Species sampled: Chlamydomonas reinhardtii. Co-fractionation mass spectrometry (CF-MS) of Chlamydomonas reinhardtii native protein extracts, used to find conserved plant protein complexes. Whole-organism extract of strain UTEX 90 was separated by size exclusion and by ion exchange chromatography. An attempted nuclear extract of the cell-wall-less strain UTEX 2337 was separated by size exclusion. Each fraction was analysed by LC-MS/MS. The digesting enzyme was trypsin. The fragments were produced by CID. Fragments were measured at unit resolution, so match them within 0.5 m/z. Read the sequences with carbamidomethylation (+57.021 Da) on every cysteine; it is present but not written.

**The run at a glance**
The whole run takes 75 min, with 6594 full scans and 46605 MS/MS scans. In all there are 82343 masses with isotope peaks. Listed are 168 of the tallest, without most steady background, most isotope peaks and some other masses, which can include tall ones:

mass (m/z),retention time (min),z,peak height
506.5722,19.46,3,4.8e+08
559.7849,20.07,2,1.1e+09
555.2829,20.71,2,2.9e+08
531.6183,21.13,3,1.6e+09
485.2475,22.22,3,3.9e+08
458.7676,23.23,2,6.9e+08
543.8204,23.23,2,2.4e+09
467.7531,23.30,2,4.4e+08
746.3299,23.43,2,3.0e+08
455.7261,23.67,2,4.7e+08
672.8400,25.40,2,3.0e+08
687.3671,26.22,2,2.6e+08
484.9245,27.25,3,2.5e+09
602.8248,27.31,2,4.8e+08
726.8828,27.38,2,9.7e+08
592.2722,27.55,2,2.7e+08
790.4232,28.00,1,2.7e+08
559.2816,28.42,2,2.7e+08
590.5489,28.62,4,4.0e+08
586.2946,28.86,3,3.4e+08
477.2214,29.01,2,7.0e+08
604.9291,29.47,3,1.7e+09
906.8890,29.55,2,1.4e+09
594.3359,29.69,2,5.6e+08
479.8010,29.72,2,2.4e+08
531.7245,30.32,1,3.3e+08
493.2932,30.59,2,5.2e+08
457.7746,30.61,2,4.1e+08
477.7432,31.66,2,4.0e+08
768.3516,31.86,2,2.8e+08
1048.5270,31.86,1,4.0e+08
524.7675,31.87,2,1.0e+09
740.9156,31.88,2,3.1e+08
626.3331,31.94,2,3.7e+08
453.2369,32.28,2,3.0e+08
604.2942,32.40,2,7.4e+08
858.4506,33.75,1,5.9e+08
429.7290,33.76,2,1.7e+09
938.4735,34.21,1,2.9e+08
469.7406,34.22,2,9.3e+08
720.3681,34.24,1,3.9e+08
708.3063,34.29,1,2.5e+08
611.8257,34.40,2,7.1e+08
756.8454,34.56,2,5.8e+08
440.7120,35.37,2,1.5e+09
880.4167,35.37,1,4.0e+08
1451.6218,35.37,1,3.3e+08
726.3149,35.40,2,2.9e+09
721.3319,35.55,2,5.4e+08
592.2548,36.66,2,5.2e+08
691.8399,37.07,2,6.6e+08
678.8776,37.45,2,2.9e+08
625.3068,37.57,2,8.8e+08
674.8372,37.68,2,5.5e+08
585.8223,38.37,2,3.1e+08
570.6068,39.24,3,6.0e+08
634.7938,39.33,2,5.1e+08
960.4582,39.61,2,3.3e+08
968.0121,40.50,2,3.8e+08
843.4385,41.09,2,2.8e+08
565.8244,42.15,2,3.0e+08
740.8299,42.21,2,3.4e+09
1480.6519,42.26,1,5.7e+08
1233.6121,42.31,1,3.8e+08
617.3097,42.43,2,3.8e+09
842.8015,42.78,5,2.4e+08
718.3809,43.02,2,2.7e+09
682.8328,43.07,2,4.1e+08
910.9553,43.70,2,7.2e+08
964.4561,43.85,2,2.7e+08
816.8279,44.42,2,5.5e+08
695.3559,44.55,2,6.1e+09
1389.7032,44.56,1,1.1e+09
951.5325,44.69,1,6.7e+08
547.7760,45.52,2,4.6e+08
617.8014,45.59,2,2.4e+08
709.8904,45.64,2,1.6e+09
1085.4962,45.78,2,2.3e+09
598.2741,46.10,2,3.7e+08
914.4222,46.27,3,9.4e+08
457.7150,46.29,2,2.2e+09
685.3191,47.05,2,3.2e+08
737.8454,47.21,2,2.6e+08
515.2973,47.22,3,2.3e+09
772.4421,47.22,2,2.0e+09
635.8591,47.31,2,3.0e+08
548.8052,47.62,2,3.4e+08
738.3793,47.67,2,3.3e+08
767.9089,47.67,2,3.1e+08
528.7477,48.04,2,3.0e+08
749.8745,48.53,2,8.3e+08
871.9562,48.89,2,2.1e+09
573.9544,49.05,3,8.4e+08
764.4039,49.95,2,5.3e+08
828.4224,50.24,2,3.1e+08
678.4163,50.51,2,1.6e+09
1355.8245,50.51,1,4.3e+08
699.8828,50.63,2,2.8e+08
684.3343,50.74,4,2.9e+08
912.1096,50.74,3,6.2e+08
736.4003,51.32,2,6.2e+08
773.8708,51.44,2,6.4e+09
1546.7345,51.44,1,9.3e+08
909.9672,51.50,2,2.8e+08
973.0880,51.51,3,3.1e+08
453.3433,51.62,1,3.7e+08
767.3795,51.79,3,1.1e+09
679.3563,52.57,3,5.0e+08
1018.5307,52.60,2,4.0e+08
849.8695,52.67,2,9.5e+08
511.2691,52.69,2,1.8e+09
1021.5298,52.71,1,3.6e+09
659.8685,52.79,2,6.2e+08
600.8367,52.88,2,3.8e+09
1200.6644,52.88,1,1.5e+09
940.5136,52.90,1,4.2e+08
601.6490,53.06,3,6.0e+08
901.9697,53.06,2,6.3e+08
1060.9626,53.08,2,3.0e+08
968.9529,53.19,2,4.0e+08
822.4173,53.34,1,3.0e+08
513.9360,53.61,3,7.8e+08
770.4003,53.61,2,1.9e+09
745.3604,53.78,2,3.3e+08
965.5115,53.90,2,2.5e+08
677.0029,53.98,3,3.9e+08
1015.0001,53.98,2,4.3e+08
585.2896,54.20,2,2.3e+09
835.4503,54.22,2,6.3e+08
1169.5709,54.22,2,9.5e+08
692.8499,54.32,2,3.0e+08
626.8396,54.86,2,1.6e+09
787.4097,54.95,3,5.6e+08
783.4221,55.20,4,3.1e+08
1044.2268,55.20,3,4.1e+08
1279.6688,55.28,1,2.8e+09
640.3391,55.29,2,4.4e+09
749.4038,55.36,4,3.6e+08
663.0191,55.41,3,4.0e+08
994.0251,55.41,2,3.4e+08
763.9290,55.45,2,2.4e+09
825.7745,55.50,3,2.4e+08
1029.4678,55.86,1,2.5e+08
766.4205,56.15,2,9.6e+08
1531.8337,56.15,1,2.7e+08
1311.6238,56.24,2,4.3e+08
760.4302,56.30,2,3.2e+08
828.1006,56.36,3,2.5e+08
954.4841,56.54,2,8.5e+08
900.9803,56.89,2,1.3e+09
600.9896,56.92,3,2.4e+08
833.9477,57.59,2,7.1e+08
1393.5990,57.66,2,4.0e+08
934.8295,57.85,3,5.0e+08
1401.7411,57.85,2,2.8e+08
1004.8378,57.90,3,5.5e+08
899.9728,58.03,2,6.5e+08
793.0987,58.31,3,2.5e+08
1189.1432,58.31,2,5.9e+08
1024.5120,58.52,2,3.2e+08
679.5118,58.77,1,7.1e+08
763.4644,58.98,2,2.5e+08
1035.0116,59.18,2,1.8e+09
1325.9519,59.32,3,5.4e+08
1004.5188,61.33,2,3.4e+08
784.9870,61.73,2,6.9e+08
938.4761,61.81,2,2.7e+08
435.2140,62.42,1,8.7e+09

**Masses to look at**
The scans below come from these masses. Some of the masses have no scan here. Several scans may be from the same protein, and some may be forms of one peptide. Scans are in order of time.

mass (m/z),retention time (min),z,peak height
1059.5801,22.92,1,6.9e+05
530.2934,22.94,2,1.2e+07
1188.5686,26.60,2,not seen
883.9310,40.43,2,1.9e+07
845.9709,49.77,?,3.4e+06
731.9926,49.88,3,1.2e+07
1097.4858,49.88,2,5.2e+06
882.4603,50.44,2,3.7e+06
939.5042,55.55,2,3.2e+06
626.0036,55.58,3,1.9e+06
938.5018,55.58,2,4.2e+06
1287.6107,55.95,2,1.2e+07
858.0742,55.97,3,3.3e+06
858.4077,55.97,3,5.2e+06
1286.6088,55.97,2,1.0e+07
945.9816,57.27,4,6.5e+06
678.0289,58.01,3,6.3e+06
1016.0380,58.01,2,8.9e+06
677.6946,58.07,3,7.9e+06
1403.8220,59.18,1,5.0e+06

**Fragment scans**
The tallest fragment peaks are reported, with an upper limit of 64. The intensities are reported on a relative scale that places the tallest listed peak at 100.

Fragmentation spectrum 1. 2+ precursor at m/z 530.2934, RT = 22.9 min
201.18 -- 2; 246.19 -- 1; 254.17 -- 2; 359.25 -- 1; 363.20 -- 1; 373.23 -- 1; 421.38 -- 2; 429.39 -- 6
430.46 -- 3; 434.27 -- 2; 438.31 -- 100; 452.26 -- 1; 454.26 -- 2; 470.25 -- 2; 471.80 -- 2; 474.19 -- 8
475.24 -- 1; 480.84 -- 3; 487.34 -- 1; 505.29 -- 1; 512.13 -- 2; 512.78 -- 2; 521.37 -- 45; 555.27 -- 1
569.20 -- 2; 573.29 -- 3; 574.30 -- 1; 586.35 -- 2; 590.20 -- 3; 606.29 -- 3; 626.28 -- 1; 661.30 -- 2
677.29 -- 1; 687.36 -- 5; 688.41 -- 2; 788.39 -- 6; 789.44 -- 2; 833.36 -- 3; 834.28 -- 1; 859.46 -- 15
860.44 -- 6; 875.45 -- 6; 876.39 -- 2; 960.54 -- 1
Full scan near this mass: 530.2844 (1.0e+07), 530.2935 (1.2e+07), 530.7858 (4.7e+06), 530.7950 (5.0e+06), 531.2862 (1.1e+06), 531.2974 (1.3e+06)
Best hit: VTATNVDIAR (almost certain, 99%)
Protein: Proteasome subunit alpha type (CHLRE_17g724350v5, A8J6K9)
Labelled peaks:
201.18	b2
359.25	y3
470.25	b5-NH3
471.80	y9-H2O(2+)
474.19	y4
475.24	y4 M+1
480.84	y9(2+)
521.37	parent-H2O(2+)
569.20	b6-NH3
573.29	y5
574.30	y5 M+1
687.36	y6
688.41	y6 M+1
788.39	y7
789.44	y7 M+1
859.46	y8
860.44	y8 M+1

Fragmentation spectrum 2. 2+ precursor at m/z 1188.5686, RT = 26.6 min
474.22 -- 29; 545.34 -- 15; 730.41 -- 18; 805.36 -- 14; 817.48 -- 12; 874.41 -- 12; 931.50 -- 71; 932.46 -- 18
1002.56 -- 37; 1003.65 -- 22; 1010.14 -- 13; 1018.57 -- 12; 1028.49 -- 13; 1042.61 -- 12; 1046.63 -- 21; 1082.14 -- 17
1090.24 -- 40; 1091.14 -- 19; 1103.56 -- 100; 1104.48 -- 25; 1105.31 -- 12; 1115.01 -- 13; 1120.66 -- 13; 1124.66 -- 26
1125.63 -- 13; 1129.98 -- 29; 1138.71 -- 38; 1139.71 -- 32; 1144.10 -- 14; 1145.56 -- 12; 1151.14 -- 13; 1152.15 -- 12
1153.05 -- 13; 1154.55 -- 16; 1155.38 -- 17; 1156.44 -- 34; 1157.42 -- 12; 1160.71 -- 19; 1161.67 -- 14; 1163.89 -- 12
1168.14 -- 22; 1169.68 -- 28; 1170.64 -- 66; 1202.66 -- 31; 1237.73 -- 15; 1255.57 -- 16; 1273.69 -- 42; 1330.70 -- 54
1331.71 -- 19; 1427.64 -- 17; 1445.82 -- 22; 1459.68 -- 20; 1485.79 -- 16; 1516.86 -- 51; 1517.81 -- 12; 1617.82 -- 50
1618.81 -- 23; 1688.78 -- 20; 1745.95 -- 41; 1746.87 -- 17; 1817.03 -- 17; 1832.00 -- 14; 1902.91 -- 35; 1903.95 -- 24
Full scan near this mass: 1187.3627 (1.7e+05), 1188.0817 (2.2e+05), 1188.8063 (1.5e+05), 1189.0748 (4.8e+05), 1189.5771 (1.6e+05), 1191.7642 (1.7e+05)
Best hit: GGVASTSAGATGEGAVTAGGSGQAPTTR (almost certain, 99%)
Protein: B30.2/SPRY domain-containing protein (CHLRE_01g007150v5, A0A2K3E596)
Labelled peaks:
474.22	y4
545.34	y5
730.41	y7
817.48	y8
874.41	y9
931.50	y10
932.46	y10 M+1
1002.56	y11
1003.65	y11 M+1
1018.57	a13
1028.49	b13-H2O
1046.63	b13 or y24(2+)
1082.14	y25(2+)
1103.56	y12 or b14
1151.14	y27-H2O(2+)
1202.66	y13
1255.57	b16-H2O
1273.69	y14
1330.70	y15
1331.71	y15 M+1
1427.64	b18-H2O
1445.82	b18
1459.68	y16
1516.86	y17
1517.81	y17 M+1
1617.82	y18
1618.81	y18 M+1
1688.78	y19
1745.95	y20
1746.87	y20 M+1
1817.03	y21
1832.00	b23
1902.91	b24
1903.95	y22

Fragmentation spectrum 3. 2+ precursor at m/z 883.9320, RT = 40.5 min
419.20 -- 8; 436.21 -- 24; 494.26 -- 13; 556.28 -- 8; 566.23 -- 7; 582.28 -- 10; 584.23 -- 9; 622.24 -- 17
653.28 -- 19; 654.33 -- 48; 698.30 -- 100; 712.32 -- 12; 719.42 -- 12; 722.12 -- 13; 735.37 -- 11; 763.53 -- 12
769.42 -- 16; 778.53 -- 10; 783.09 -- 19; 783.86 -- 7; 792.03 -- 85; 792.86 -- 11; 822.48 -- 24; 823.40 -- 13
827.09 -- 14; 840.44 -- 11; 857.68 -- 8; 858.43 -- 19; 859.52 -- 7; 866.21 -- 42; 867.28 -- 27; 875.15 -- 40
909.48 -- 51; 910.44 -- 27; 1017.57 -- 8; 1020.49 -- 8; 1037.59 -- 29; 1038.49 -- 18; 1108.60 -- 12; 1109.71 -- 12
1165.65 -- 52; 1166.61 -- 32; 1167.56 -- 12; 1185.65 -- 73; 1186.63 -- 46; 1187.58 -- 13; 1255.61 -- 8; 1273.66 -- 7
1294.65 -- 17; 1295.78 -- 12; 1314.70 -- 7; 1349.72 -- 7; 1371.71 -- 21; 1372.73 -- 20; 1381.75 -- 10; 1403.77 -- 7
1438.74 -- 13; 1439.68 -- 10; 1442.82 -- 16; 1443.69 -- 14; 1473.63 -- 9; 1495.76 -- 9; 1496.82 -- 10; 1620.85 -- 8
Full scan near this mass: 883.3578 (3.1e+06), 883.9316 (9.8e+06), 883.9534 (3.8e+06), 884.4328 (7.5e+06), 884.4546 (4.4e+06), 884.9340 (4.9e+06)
Best hit: AIGSGSEGAQSSLQEAFK (almost certain, 99%)
Protein: Proteasome subunit alpha type (CHLRE_17g724350v5, A8J6K9)
Labelled peaks:
494.26	y4
584.23	b7-H2O
622.24	y5
712.32	b9-H2O
735.37	y6
763.53	y15(2+)
783.09	y16-H2O(2+)
792.03	y16(2+)
822.48	y7
823.40	y7 M+1
840.44	b10-H2O
858.43	b10
859.52	b10 M+1
875.15	parent-H2O(2+)
909.48	y8
910.44	y8 M+1
1020.49	y9-NH3
1037.59	y9
1038.49	y9 M+1
1108.60	y10
1165.65	y11
1166.61	y11 M+1
1255.61	b14-H2O
1273.66	b14
1294.65	y12
1295.78	y12 M+1
1381.75	y13
1438.74	y14
1439.68	y14 M+1
1473.63	b16
1620.85	b17

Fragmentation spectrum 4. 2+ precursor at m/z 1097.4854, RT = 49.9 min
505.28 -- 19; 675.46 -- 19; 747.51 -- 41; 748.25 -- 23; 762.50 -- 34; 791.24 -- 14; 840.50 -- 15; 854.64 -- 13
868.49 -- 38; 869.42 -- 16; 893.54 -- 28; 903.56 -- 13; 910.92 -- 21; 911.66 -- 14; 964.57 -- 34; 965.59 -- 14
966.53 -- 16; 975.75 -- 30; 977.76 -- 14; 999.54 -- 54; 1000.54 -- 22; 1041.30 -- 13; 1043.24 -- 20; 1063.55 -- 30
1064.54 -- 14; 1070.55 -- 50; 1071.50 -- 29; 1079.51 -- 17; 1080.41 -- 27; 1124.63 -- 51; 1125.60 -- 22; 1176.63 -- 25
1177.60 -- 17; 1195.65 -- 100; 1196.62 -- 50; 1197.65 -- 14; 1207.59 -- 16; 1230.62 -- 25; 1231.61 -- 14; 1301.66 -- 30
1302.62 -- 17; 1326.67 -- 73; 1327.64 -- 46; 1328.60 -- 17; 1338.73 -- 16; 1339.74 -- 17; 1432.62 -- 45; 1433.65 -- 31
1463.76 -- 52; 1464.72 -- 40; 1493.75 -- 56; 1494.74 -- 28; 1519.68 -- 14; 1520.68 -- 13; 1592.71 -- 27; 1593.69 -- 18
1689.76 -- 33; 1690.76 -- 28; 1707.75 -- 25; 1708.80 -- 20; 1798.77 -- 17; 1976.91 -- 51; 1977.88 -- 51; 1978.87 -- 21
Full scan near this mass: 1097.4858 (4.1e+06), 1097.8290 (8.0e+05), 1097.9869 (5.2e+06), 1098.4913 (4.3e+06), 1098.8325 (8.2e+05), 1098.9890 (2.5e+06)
Best hit: IMEIDEHMACAMSGLTADAK (almost certain, 99%)
Protein: Proteasome subunit alpha type (CHLRE_17g724350v5, A8J6K9)
Labelled peaks:
505.28	y5
675.46	y7
762.50	y8
840.50	a7
854.64	y16(2+)
868.49	b7
869.42	b7 M+1
893.54	y9
910.92	y17(2+)
964.57	y10
965.59	y10 M+1
966.53	y18-H2O(2+)
975.75	y18(2+)
999.54	b8
1000.54	b8 M+1
1041.30	y19(2+)
1070.55	b9
1071.50	b9 M+1
1124.63	y11
1125.60	y11 M+1
1195.65	y12
1196.62	y12 M+1
1230.62	b10
1231.61	b10 M+1
1301.66	b11
1302.62	b11 M+1
1326.67	y13
1327.64	y13 M+1
1432.62	b12
1433.65	b12 M+1
1463.76	y14
1464.72	y14 M+1
1519.68	b13
1520.68	b13 M+1
1592.71	y15
1593.69	y15 M+1
1689.76	b15
1707.75	y16
1708.80	y16 M+1
1976.91	b18
1977.88	b18 M+1

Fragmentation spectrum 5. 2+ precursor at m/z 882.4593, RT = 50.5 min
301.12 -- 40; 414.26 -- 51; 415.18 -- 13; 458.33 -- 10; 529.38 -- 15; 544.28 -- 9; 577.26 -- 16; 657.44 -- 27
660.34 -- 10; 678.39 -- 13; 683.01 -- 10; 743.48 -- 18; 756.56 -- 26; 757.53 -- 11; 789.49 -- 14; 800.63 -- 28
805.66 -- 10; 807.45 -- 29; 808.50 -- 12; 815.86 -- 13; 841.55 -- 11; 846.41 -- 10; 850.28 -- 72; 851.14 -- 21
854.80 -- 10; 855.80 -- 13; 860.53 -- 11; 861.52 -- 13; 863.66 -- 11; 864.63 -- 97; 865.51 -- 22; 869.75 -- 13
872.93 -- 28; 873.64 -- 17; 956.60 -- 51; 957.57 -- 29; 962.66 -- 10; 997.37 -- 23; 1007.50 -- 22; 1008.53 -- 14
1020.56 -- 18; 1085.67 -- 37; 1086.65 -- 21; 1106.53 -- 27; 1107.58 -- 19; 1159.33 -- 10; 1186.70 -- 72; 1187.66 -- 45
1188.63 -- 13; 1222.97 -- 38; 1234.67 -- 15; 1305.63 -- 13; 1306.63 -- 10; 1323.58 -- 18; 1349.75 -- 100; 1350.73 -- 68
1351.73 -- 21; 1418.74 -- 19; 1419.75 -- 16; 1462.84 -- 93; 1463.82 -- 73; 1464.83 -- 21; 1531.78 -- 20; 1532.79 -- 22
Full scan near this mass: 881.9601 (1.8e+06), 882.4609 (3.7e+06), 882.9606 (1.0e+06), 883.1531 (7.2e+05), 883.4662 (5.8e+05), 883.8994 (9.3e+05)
Best hit: YHLYTEAEVQALIGR picked at isotope +1 (almost certain, 99%)
Protein: Proteasome subunit alpha type (CHLRE_17g724350v5, A8J6K9)
Labelled peaks:
301.12	b2
414.26	b3
415.18	b3 M+1
458.33	y4
529.38	y5
577.26	b4
657.44	y6
660.34	b5-H2O
678.39	b5
756.56	y7
757.53	y7 M+1
789.49	b6-H2O
800.63	y14(2+)
807.45	b6
808.50	b6 M+1
860.53	b7-H2O
872.93	parent-H2O(2+)
956.60	y9
957.57	y9 M+1
1007.50	b8
1008.53	b8 M+1
1085.67	y10
1086.65	y10 M+1
1106.53	b9
1107.58	b9 M+1
1186.70	y11
1187.66	y11 M+1
1234.67	b10
1305.63	b11
1306.63	b11 M+1
1349.75	y12
1350.73	y12 M+1
1418.74	b12
1419.75	b12 M+1
1462.84	y13
1463.82	y13 M+1
1531.78	b13
1532.79	b13 M+1

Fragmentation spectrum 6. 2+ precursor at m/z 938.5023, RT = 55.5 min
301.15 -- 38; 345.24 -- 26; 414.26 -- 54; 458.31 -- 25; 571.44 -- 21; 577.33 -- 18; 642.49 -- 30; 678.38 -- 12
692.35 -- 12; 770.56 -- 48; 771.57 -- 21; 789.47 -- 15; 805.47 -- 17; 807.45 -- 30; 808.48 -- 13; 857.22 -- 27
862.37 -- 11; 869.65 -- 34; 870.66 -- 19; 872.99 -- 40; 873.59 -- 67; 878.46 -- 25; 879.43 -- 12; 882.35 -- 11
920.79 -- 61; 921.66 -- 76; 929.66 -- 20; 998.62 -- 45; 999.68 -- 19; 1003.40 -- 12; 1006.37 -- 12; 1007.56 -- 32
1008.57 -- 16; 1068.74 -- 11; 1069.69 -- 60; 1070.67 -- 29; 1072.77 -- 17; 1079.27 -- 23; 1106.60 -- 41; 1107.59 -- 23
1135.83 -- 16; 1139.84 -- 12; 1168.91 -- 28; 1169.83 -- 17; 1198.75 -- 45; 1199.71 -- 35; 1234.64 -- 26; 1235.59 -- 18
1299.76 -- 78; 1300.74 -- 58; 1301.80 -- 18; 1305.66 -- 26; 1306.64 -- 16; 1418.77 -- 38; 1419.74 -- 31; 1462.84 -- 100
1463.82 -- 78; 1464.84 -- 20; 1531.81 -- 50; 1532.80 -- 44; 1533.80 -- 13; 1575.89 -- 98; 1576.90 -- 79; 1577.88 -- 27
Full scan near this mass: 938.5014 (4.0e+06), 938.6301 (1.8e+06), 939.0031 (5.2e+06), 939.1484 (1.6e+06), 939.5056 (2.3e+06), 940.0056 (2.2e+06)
Best hit: YHLYTEAEVQALIGRL (almost certain, 99%)
Protein: Proteasome subunit alpha type (CHLRE_17g724350v5, A8J6K9)
Labelled peaks:
301.15	b2
345.24	y3
414.26	b3
458.31	y4
571.44	y5
577.33	b4
642.49	y6
678.38	b5
770.56	y7
771.57	y7 M+1
789.47	b6-H2O
807.45	b6
808.48	b6 M+1
857.22	y15(2+)
869.65	y8
870.66	y8 M+1
872.99	b15(2+)
878.46	b7
879.43	b7 M+1
929.66	parent-H2O(2+)
998.62	y9
999.68	y9 M+1
1007.56	b8
1008.57	b8 M+1
1069.69	y10
1070.67	y10 M+1
1106.60	b9
1107.59	b9 M+1
1198.75	y11
1199.71	y11 M+1
1234.64	b10
1235.59	b10 M+1
1299.76	y12
1300.74	y12 M+1
1305.66	b11
1306.64	b11 M+1
1418.77	b12
1419.74	b12 M+1
1462.84	y13
1463.82	y13 M+1
1531.81	b13
1532.80	b13 M+1
1575.89	y14
1576.90	y14 M+1

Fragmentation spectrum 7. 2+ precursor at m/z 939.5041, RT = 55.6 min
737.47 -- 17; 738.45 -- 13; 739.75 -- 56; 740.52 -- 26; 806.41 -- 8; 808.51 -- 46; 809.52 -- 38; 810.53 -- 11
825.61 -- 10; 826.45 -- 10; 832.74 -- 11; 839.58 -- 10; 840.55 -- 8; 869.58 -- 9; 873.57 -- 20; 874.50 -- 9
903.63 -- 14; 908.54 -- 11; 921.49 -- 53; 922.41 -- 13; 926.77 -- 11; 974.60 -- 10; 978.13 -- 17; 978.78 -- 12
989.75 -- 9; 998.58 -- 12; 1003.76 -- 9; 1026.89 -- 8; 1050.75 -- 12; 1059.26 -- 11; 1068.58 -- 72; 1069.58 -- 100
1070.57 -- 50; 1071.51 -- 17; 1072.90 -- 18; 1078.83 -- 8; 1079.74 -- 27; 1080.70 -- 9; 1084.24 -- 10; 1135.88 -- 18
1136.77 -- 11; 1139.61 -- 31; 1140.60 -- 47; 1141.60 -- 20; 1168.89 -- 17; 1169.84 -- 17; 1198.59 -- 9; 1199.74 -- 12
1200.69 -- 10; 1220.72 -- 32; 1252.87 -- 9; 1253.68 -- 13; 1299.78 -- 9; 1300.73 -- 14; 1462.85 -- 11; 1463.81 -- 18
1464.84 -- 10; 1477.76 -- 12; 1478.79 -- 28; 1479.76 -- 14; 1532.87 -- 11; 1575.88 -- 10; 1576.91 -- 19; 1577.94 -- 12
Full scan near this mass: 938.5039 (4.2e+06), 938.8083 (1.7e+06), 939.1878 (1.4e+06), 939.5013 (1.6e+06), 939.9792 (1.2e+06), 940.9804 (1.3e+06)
Best hit: YHLYTEAEVQALIGRL picked at isotope +2 (more likely than not, 80%)
Protein: Proteasome subunit alpha type (CHLRE_17g724350v5, A8J6K9), if the peptide is right
Labelled peaks:
869.58	y8
998.58	y9
1069.58	y10
1070.57	y10 M+1
1198.59	y11
1299.78	y12
1462.85	y13
1575.88	y14

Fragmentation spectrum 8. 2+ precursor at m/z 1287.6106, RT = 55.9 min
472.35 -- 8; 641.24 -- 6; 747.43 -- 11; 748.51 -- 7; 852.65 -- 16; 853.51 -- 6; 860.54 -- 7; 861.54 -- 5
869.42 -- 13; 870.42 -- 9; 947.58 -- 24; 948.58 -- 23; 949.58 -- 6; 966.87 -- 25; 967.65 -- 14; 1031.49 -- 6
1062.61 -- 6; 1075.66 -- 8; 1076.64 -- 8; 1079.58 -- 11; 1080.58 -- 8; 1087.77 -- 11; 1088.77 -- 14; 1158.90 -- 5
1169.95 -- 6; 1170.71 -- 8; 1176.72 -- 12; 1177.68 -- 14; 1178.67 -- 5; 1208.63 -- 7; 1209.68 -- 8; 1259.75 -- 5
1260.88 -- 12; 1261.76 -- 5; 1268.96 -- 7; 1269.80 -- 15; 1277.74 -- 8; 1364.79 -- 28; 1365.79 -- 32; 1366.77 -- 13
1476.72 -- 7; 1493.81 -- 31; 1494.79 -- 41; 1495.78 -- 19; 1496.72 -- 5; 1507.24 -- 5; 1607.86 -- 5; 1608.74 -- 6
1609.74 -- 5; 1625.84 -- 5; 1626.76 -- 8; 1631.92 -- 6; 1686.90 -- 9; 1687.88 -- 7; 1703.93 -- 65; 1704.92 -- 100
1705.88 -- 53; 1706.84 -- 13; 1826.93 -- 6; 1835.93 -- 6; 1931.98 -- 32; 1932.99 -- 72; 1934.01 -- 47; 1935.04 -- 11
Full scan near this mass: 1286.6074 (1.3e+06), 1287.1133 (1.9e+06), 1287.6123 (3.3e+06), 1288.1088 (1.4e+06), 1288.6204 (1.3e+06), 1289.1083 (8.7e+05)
Best hit: FSYNEPMPIESTTQ[Deamidated]SLCDLALR picked at isotope +1 (more likely than not, 70%); FSYNEPMPIESTTQSLCDLALR picked at isotope +2 (less likely, 15%)
Either deamidation, or the instrument picked a heavier isotope.
Protein: Proteasome subunit alpha type (CHLRE_17g724350v5, A8J6K9)
Labelled peaks, assuming the first:
472.35	y4
641.24	b5
747.43	y6
748.51	y6 M+1
860.54	y7
861.54	y7 M+1
869.42	b7
870.42	b7 M+1
947.58	y8
1031.49	y18(2+)
1062.61	b9-NH3
1076.64	y9
1079.58	b9
1080.58	b9 M+1
1088.77	y19(2+)
1177.68	y10
1178.67	y10 M+1
1208.63	b10
1277.74	b11-H2O
1365.79	y12
1366.77	y12 M+1
1476.72	y13-H2O
1494.79	y13
1495.78	y13 M+1
1607.86	y14
1608.74	b14-H2O
1626.76	b14
1686.90	y15-H2O
1704.92	y15
1705.88	y15 M+1
1826.93	b16
1835.93	y16
1932.99	y17
1934.01	y17 M+1

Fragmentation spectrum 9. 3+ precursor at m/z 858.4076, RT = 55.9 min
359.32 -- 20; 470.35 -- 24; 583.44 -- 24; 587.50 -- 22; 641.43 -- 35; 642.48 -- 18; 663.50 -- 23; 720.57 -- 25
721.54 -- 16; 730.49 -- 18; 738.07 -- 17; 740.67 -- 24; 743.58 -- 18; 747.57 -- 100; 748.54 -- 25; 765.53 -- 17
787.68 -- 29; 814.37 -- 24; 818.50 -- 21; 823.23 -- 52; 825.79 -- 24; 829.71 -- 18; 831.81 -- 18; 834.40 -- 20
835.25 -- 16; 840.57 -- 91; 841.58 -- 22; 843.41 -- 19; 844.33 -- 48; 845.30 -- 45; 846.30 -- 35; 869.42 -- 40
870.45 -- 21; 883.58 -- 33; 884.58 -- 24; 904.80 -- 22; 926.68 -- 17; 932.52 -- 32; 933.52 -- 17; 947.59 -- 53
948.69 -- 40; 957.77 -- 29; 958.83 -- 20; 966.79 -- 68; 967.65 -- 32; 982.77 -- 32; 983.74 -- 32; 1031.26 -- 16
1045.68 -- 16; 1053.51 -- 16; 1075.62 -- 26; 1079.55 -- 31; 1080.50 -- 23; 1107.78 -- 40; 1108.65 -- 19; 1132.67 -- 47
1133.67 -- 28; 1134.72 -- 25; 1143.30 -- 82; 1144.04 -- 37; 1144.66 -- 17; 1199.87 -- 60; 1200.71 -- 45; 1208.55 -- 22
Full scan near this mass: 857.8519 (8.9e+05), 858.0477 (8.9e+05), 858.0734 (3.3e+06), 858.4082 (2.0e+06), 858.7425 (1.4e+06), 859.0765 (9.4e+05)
Best hit: FSYNEPMPIESTTQSLCDLALR picked at isotope +1 (almost certain, 99%)
Protein: Proteasome subunit alpha type (CHLRE_17g724350v5, A8J6K9)
Labelled peaks:
359.32	y3
587.50	y5
641.43	b5
642.48	b5 M+1
730.49	y6-NH3
740.67	b13-H2O(2+)
747.57	y6 or y13(2+)
869.42	b7
870.45	b7 M+1
947.59	y8
948.69	y8 M+1
966.79	y17(2+)
1031.26	y18(2+)
1075.62	y9
1079.55	b9
1080.50	b9 M+1
1107.78	b19(2+)
1143.30	b20(2+)
1199.87	b21(2+)
1208.55	b10

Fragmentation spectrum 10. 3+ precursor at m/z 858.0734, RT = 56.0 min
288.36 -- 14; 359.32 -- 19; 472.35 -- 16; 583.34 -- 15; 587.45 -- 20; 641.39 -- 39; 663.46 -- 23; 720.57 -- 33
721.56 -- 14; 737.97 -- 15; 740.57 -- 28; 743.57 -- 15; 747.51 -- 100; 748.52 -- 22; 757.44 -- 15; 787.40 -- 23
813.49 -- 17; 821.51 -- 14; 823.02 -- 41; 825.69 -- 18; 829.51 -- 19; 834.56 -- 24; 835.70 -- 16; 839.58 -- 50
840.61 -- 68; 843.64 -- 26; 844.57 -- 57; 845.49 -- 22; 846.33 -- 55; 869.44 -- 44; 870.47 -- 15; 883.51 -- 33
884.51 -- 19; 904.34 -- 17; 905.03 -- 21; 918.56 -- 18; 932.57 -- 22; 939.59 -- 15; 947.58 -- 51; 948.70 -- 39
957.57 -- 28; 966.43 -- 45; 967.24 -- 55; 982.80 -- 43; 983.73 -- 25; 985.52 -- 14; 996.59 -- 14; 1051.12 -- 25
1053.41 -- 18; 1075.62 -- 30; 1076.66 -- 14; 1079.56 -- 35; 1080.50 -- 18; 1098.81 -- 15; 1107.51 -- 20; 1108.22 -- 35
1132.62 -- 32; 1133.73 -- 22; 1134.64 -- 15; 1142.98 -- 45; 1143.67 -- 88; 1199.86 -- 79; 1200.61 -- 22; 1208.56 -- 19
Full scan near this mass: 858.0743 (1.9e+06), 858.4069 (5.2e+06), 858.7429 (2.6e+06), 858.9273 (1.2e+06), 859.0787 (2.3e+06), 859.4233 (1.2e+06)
Best hit: FSYNEPMPIESTTQSLCDLALR (almost certain, 99%)
Protein: Proteasome subunit alpha type (CHLRE_17g724350v5, A8J6K9)
Labelled peaks:
288.36	y2
359.32	y3
472.35	y4
587.45	y5
641.39	b5
740.57	b13-H2O(2+)
747.51	y6 or y13(2+)
813.49	b14(2+)
869.44	b7
870.47	b7 M+1
947.58	y8
948.70	y8 M+1
957.57	y17-H2O(2+)
966.43	b8
1051.12	b18(2+)
1075.62	y9
1076.66	y9 M+1
1079.56	b9
1080.50	b9 M+1
1107.51	b19(2+)
1142.98	b20(2+)
1199.86	b21(2+)
1208.56	b10

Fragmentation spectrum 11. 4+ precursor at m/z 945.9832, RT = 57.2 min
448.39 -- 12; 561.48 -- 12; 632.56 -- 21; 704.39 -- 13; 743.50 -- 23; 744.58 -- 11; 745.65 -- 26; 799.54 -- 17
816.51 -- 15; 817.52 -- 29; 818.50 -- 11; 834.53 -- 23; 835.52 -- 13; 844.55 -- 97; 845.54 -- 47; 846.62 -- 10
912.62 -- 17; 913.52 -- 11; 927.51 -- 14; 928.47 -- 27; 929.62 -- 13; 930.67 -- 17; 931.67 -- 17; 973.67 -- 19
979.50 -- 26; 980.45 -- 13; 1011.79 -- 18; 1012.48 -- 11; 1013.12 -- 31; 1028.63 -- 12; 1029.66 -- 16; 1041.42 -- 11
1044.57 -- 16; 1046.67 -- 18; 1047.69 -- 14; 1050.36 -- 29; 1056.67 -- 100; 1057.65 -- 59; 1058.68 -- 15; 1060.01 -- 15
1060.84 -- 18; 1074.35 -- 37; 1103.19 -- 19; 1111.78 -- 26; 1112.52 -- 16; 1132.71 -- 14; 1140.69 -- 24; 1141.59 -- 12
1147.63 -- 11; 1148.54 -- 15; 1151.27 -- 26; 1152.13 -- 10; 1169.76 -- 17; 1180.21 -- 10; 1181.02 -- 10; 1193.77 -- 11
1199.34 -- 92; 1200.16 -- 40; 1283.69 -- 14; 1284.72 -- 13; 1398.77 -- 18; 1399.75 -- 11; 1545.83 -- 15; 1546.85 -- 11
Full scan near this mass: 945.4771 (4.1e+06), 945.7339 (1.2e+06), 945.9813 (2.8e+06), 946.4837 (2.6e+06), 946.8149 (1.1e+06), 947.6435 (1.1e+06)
Best hit: AIGSGSEGAQSSLQEAFKDKPDMSLAEAEVLALSTLK picked at isotope +2 (highly likely, 85%)
Protein: Proteasome subunit alpha type (CHLRE_17g724350v5, A8J6K9)
Labelled peaks:
448.39	y4
561.48	y5
632.56	y6
745.65	y7
844.55	y8
845.54	y8 M+1
927.51	b11-H2O
928.47	b11-NH3
929.62	b11-NH3 M+1
973.67	y9
979.50	b29(3+)
1012.48	b30(3+)
1151.27	y33(3+)
1180.21	y34(3+) or y22-H2O(2+)
1199.34	y35(3+)

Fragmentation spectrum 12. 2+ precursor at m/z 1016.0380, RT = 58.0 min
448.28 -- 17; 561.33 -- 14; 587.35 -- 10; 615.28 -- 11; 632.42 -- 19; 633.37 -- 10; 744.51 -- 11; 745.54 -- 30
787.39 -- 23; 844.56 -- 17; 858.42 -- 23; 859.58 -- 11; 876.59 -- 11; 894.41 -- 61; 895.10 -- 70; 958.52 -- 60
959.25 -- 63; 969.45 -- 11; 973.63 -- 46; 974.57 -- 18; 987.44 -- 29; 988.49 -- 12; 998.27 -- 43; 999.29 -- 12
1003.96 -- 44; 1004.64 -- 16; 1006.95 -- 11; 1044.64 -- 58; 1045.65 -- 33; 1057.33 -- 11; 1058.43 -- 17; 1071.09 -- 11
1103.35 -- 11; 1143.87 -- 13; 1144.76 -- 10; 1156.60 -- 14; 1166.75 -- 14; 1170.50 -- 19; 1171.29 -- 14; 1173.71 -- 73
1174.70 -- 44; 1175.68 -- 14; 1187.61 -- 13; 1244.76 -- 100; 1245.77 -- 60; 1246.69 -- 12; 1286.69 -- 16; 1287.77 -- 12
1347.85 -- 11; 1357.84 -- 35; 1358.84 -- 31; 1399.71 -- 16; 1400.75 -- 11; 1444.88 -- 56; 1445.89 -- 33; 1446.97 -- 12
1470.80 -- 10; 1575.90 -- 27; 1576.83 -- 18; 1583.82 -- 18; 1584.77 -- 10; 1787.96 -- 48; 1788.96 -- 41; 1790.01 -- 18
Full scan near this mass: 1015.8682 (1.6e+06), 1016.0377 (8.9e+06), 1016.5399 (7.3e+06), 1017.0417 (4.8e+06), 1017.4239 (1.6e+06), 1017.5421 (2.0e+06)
Best hit: DKPDMSLAEAEVLALSTLK (almost certain, 99%)
Protein: Proteasome subunit alpha type (CHLRE_17g724350v5, A8J6K9)
Labelled peaks:
448.28	y4
561.33	y5
587.35	b5 or y11(2+)
632.42	y6
745.54	y7
787.39	b7
844.56	y8
858.42	b8
859.58	b8 M+1
894.41	y17(2+)
958.52	y18(2+)
969.45	b9-H2O
973.63	y9
974.57	y9 M+1
987.44	b9
988.49	b9 M+1
1006.95	parent-H2O(2+)
1044.64	y10
1045.65	y10 M+1
1058.43	b10
1170.50	b11-NH3
1173.71	y11
1174.70	y11 M+1
1187.61	b11
1244.76	y12
1245.77	y12 M+1
1286.69	b12
1287.77	b12 M+1
1357.84	y13
1358.84	y13 M+1
1399.71	b13
1400.75	b13 M+1
1444.88	y14
1445.89	y14 M+1
1470.80	b14
1575.90	y15
1576.83	y15 M+1
1583.82	b15
1584.77	b15 M+1
1787.96	y17
1788.96	y17 M+1

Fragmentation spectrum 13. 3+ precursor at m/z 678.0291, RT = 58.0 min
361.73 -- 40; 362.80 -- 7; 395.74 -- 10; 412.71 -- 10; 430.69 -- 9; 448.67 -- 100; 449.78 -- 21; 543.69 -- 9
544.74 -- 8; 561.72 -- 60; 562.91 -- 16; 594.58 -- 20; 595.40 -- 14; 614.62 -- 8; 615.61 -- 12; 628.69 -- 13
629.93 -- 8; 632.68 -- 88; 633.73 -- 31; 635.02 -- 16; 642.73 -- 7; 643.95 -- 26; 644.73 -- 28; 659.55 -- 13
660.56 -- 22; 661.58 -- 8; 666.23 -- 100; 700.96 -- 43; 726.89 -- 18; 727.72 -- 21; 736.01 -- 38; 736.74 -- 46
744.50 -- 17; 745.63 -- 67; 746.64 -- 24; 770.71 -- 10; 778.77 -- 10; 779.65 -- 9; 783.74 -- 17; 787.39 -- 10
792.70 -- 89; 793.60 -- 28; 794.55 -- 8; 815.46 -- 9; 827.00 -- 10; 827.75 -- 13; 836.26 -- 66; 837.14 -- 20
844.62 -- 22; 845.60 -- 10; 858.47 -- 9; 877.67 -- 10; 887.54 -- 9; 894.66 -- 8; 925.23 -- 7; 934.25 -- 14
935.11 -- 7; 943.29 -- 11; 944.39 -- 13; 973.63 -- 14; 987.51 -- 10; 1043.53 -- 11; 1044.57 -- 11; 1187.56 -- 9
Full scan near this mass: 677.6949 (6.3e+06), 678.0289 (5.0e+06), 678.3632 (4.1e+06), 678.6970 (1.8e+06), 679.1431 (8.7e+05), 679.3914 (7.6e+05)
Best hit: DKPDMSLAEAEVLALSTLK picked at isotope +1 (almost certain, 99%)
Protein: Proteasome subunit alpha type (CHLRE_17g724350v5, A8J6K9)
Labelled peaks:
361.73	y3
362.80	y3 M+1
448.67	y4
449.78	y4 M+1
543.69	y5-H2O
561.72	y5
562.91	y5 M+1
594.58	b11(2+)
615.61	y6-NH3
632.68	y6
633.73	y6 M+1
643.95	b12(2+)
736.01	b14(2+)
745.63	y7
746.64	y7 M+1
770.71	b7-NH3
783.74	b15-H2O(2+)
792.70	b15(2+)
836.26	b16(2+)
894.66	y17(2+)
943.29	b18(2+)

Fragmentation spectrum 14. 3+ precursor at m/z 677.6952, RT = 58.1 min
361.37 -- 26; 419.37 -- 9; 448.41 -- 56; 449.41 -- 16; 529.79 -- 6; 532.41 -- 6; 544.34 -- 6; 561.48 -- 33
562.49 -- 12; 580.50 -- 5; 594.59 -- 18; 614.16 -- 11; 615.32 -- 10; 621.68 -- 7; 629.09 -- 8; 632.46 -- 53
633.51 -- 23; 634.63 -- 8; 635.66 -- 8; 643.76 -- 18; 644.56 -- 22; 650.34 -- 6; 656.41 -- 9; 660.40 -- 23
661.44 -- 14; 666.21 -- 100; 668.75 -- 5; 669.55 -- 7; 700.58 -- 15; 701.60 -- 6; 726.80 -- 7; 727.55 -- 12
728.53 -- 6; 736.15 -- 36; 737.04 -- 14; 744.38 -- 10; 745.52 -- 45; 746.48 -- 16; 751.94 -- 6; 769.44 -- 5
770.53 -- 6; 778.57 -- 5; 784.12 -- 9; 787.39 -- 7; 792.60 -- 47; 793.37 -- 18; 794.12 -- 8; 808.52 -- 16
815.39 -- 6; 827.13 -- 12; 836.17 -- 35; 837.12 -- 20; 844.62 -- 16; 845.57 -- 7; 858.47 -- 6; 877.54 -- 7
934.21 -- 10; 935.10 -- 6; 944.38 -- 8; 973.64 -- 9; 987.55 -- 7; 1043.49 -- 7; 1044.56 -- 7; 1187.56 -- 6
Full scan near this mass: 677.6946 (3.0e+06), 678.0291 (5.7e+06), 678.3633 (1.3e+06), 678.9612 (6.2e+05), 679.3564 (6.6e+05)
Same neutral mass as scan 12, in a different charge state and at about the same time. Shared peaks include scan 12's b9, b11, y4, y5, y6, y7, y8 and y9.
Best hit: DKPDMSLAEAEVLALSTLK (almost certain, 99%)
Protein: Proteasome subunit alpha type (CHLRE_17g724350v5, A8J6K9)
Labelled peaks:
361.37	y3
448.41	y4
449.41	y4 M+1
529.79	b10(2+)
561.48	y5
562.49	y5 M+1
594.59	b11(2+)
614.16	y12-H2O(2+)
632.46	y6
633.51	y6 M+1
643.76	b12(2+)
656.41	b6-H2O
700.58	b13(2+)
727.55	y7-H2O or b14-NH3(2+)
736.15	b14(2+)
745.52	y7
746.48	y7 M+1
769.44	b7-H2O
787.39	b7
792.60	b15(2+)
827.13	b16-H2O(2+)
836.17	b16(2+)
844.62	y8
845.57	y8 M+1
858.47	b8
877.54	b17-H2O(2+)
934.21	b18-H2O(2+)
973.64	y9
987.55	b9
1187.56	b11

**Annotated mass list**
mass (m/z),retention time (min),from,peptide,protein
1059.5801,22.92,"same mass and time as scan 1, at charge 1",VTATNVDIAR,Proteasome subunit alpha type (A8J6K9)
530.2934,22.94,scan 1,VTATNVDIAR,Proteasome subunit alpha type (A8J6K9)
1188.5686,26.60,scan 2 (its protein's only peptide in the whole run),GGVASTSAGATGEGAVTAGGSGQAPTTR,B30.2/SPRY domain-containing protein (A0A2K3E596) (rests on one peptide)
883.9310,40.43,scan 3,AIGSGSEGAQSSLQEAFK,Proteasome subunit alpha type (A8J6K9)
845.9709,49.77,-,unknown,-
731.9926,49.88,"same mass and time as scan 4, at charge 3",IMEIDEHMACAMSGLTADAK,Proteasome subunit alpha type (A8J6K9)
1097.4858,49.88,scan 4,IMEIDEHMACAMSGLTADAK,Proteasome subunit alpha type (A8J6K9)
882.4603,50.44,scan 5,YHLYTEAEVQALIGR picked at isotope +1,Proteasome subunit alpha type (A8J6K9)
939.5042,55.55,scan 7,YHLYTEAEVQALIGRL picked at isotope +2 (uncertain),"Proteasome subunit alpha type (A8J6K9), if the peptide is right"
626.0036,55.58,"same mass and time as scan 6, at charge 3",YHLYTEAEVQALIGRL,Proteasome subunit alpha type (A8J6K9)
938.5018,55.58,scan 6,YHLYTEAEVQALIGRL,Proteasome subunit alpha type (A8J6K9)
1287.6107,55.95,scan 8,FSYNEPMPIESTTQ[Deamidated]SLCDLALR picked at isotope +1 (uncertain),Proteasome subunit alpha type (A8J6K9)
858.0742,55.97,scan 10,FSYNEPMPIESTTQSLCDLALR,Proteasome subunit alpha type (A8J6K9)
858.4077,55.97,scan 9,FSYNEPMPIESTTQSLCDLALR picked at isotope +1,Proteasome subunit alpha type (A8J6K9)
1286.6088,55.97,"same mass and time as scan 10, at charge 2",FSYNEPMPIESTTQSLCDLALR,Proteasome subunit alpha type (A8J6K9)
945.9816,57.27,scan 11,AIGSGSEGAQSSLQEAFKDKPDMSLAEAEVLALSTLK picked at isotope +2,Proteasome subunit alpha type (A8J6K9)
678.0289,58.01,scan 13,DKPDMSLAEAEVLALSTLK picked at isotope +1,Proteasome subunit alpha type (A8J6K9)
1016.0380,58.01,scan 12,DKPDMSLAEAEVLALSTLK,Proteasome subunit alpha type (A8J6K9)
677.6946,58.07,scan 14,DKPDMSLAEAEVLALSTLK,Proteasome subunit alpha type (A8J6K9)
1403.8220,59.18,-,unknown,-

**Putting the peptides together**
- Scans 1, 3, 4, 5, 6, 8, 9, 10, 11, 12, 13 and 14: 8 peptides of Proteasome subunit alpha type (CHLRE_17g724350v5, A8J6K9). These scans cover residues 67-86, 101-122, 169-205, 212-221 and 226-241 of its 241 residues. Scan 7 may belong here too.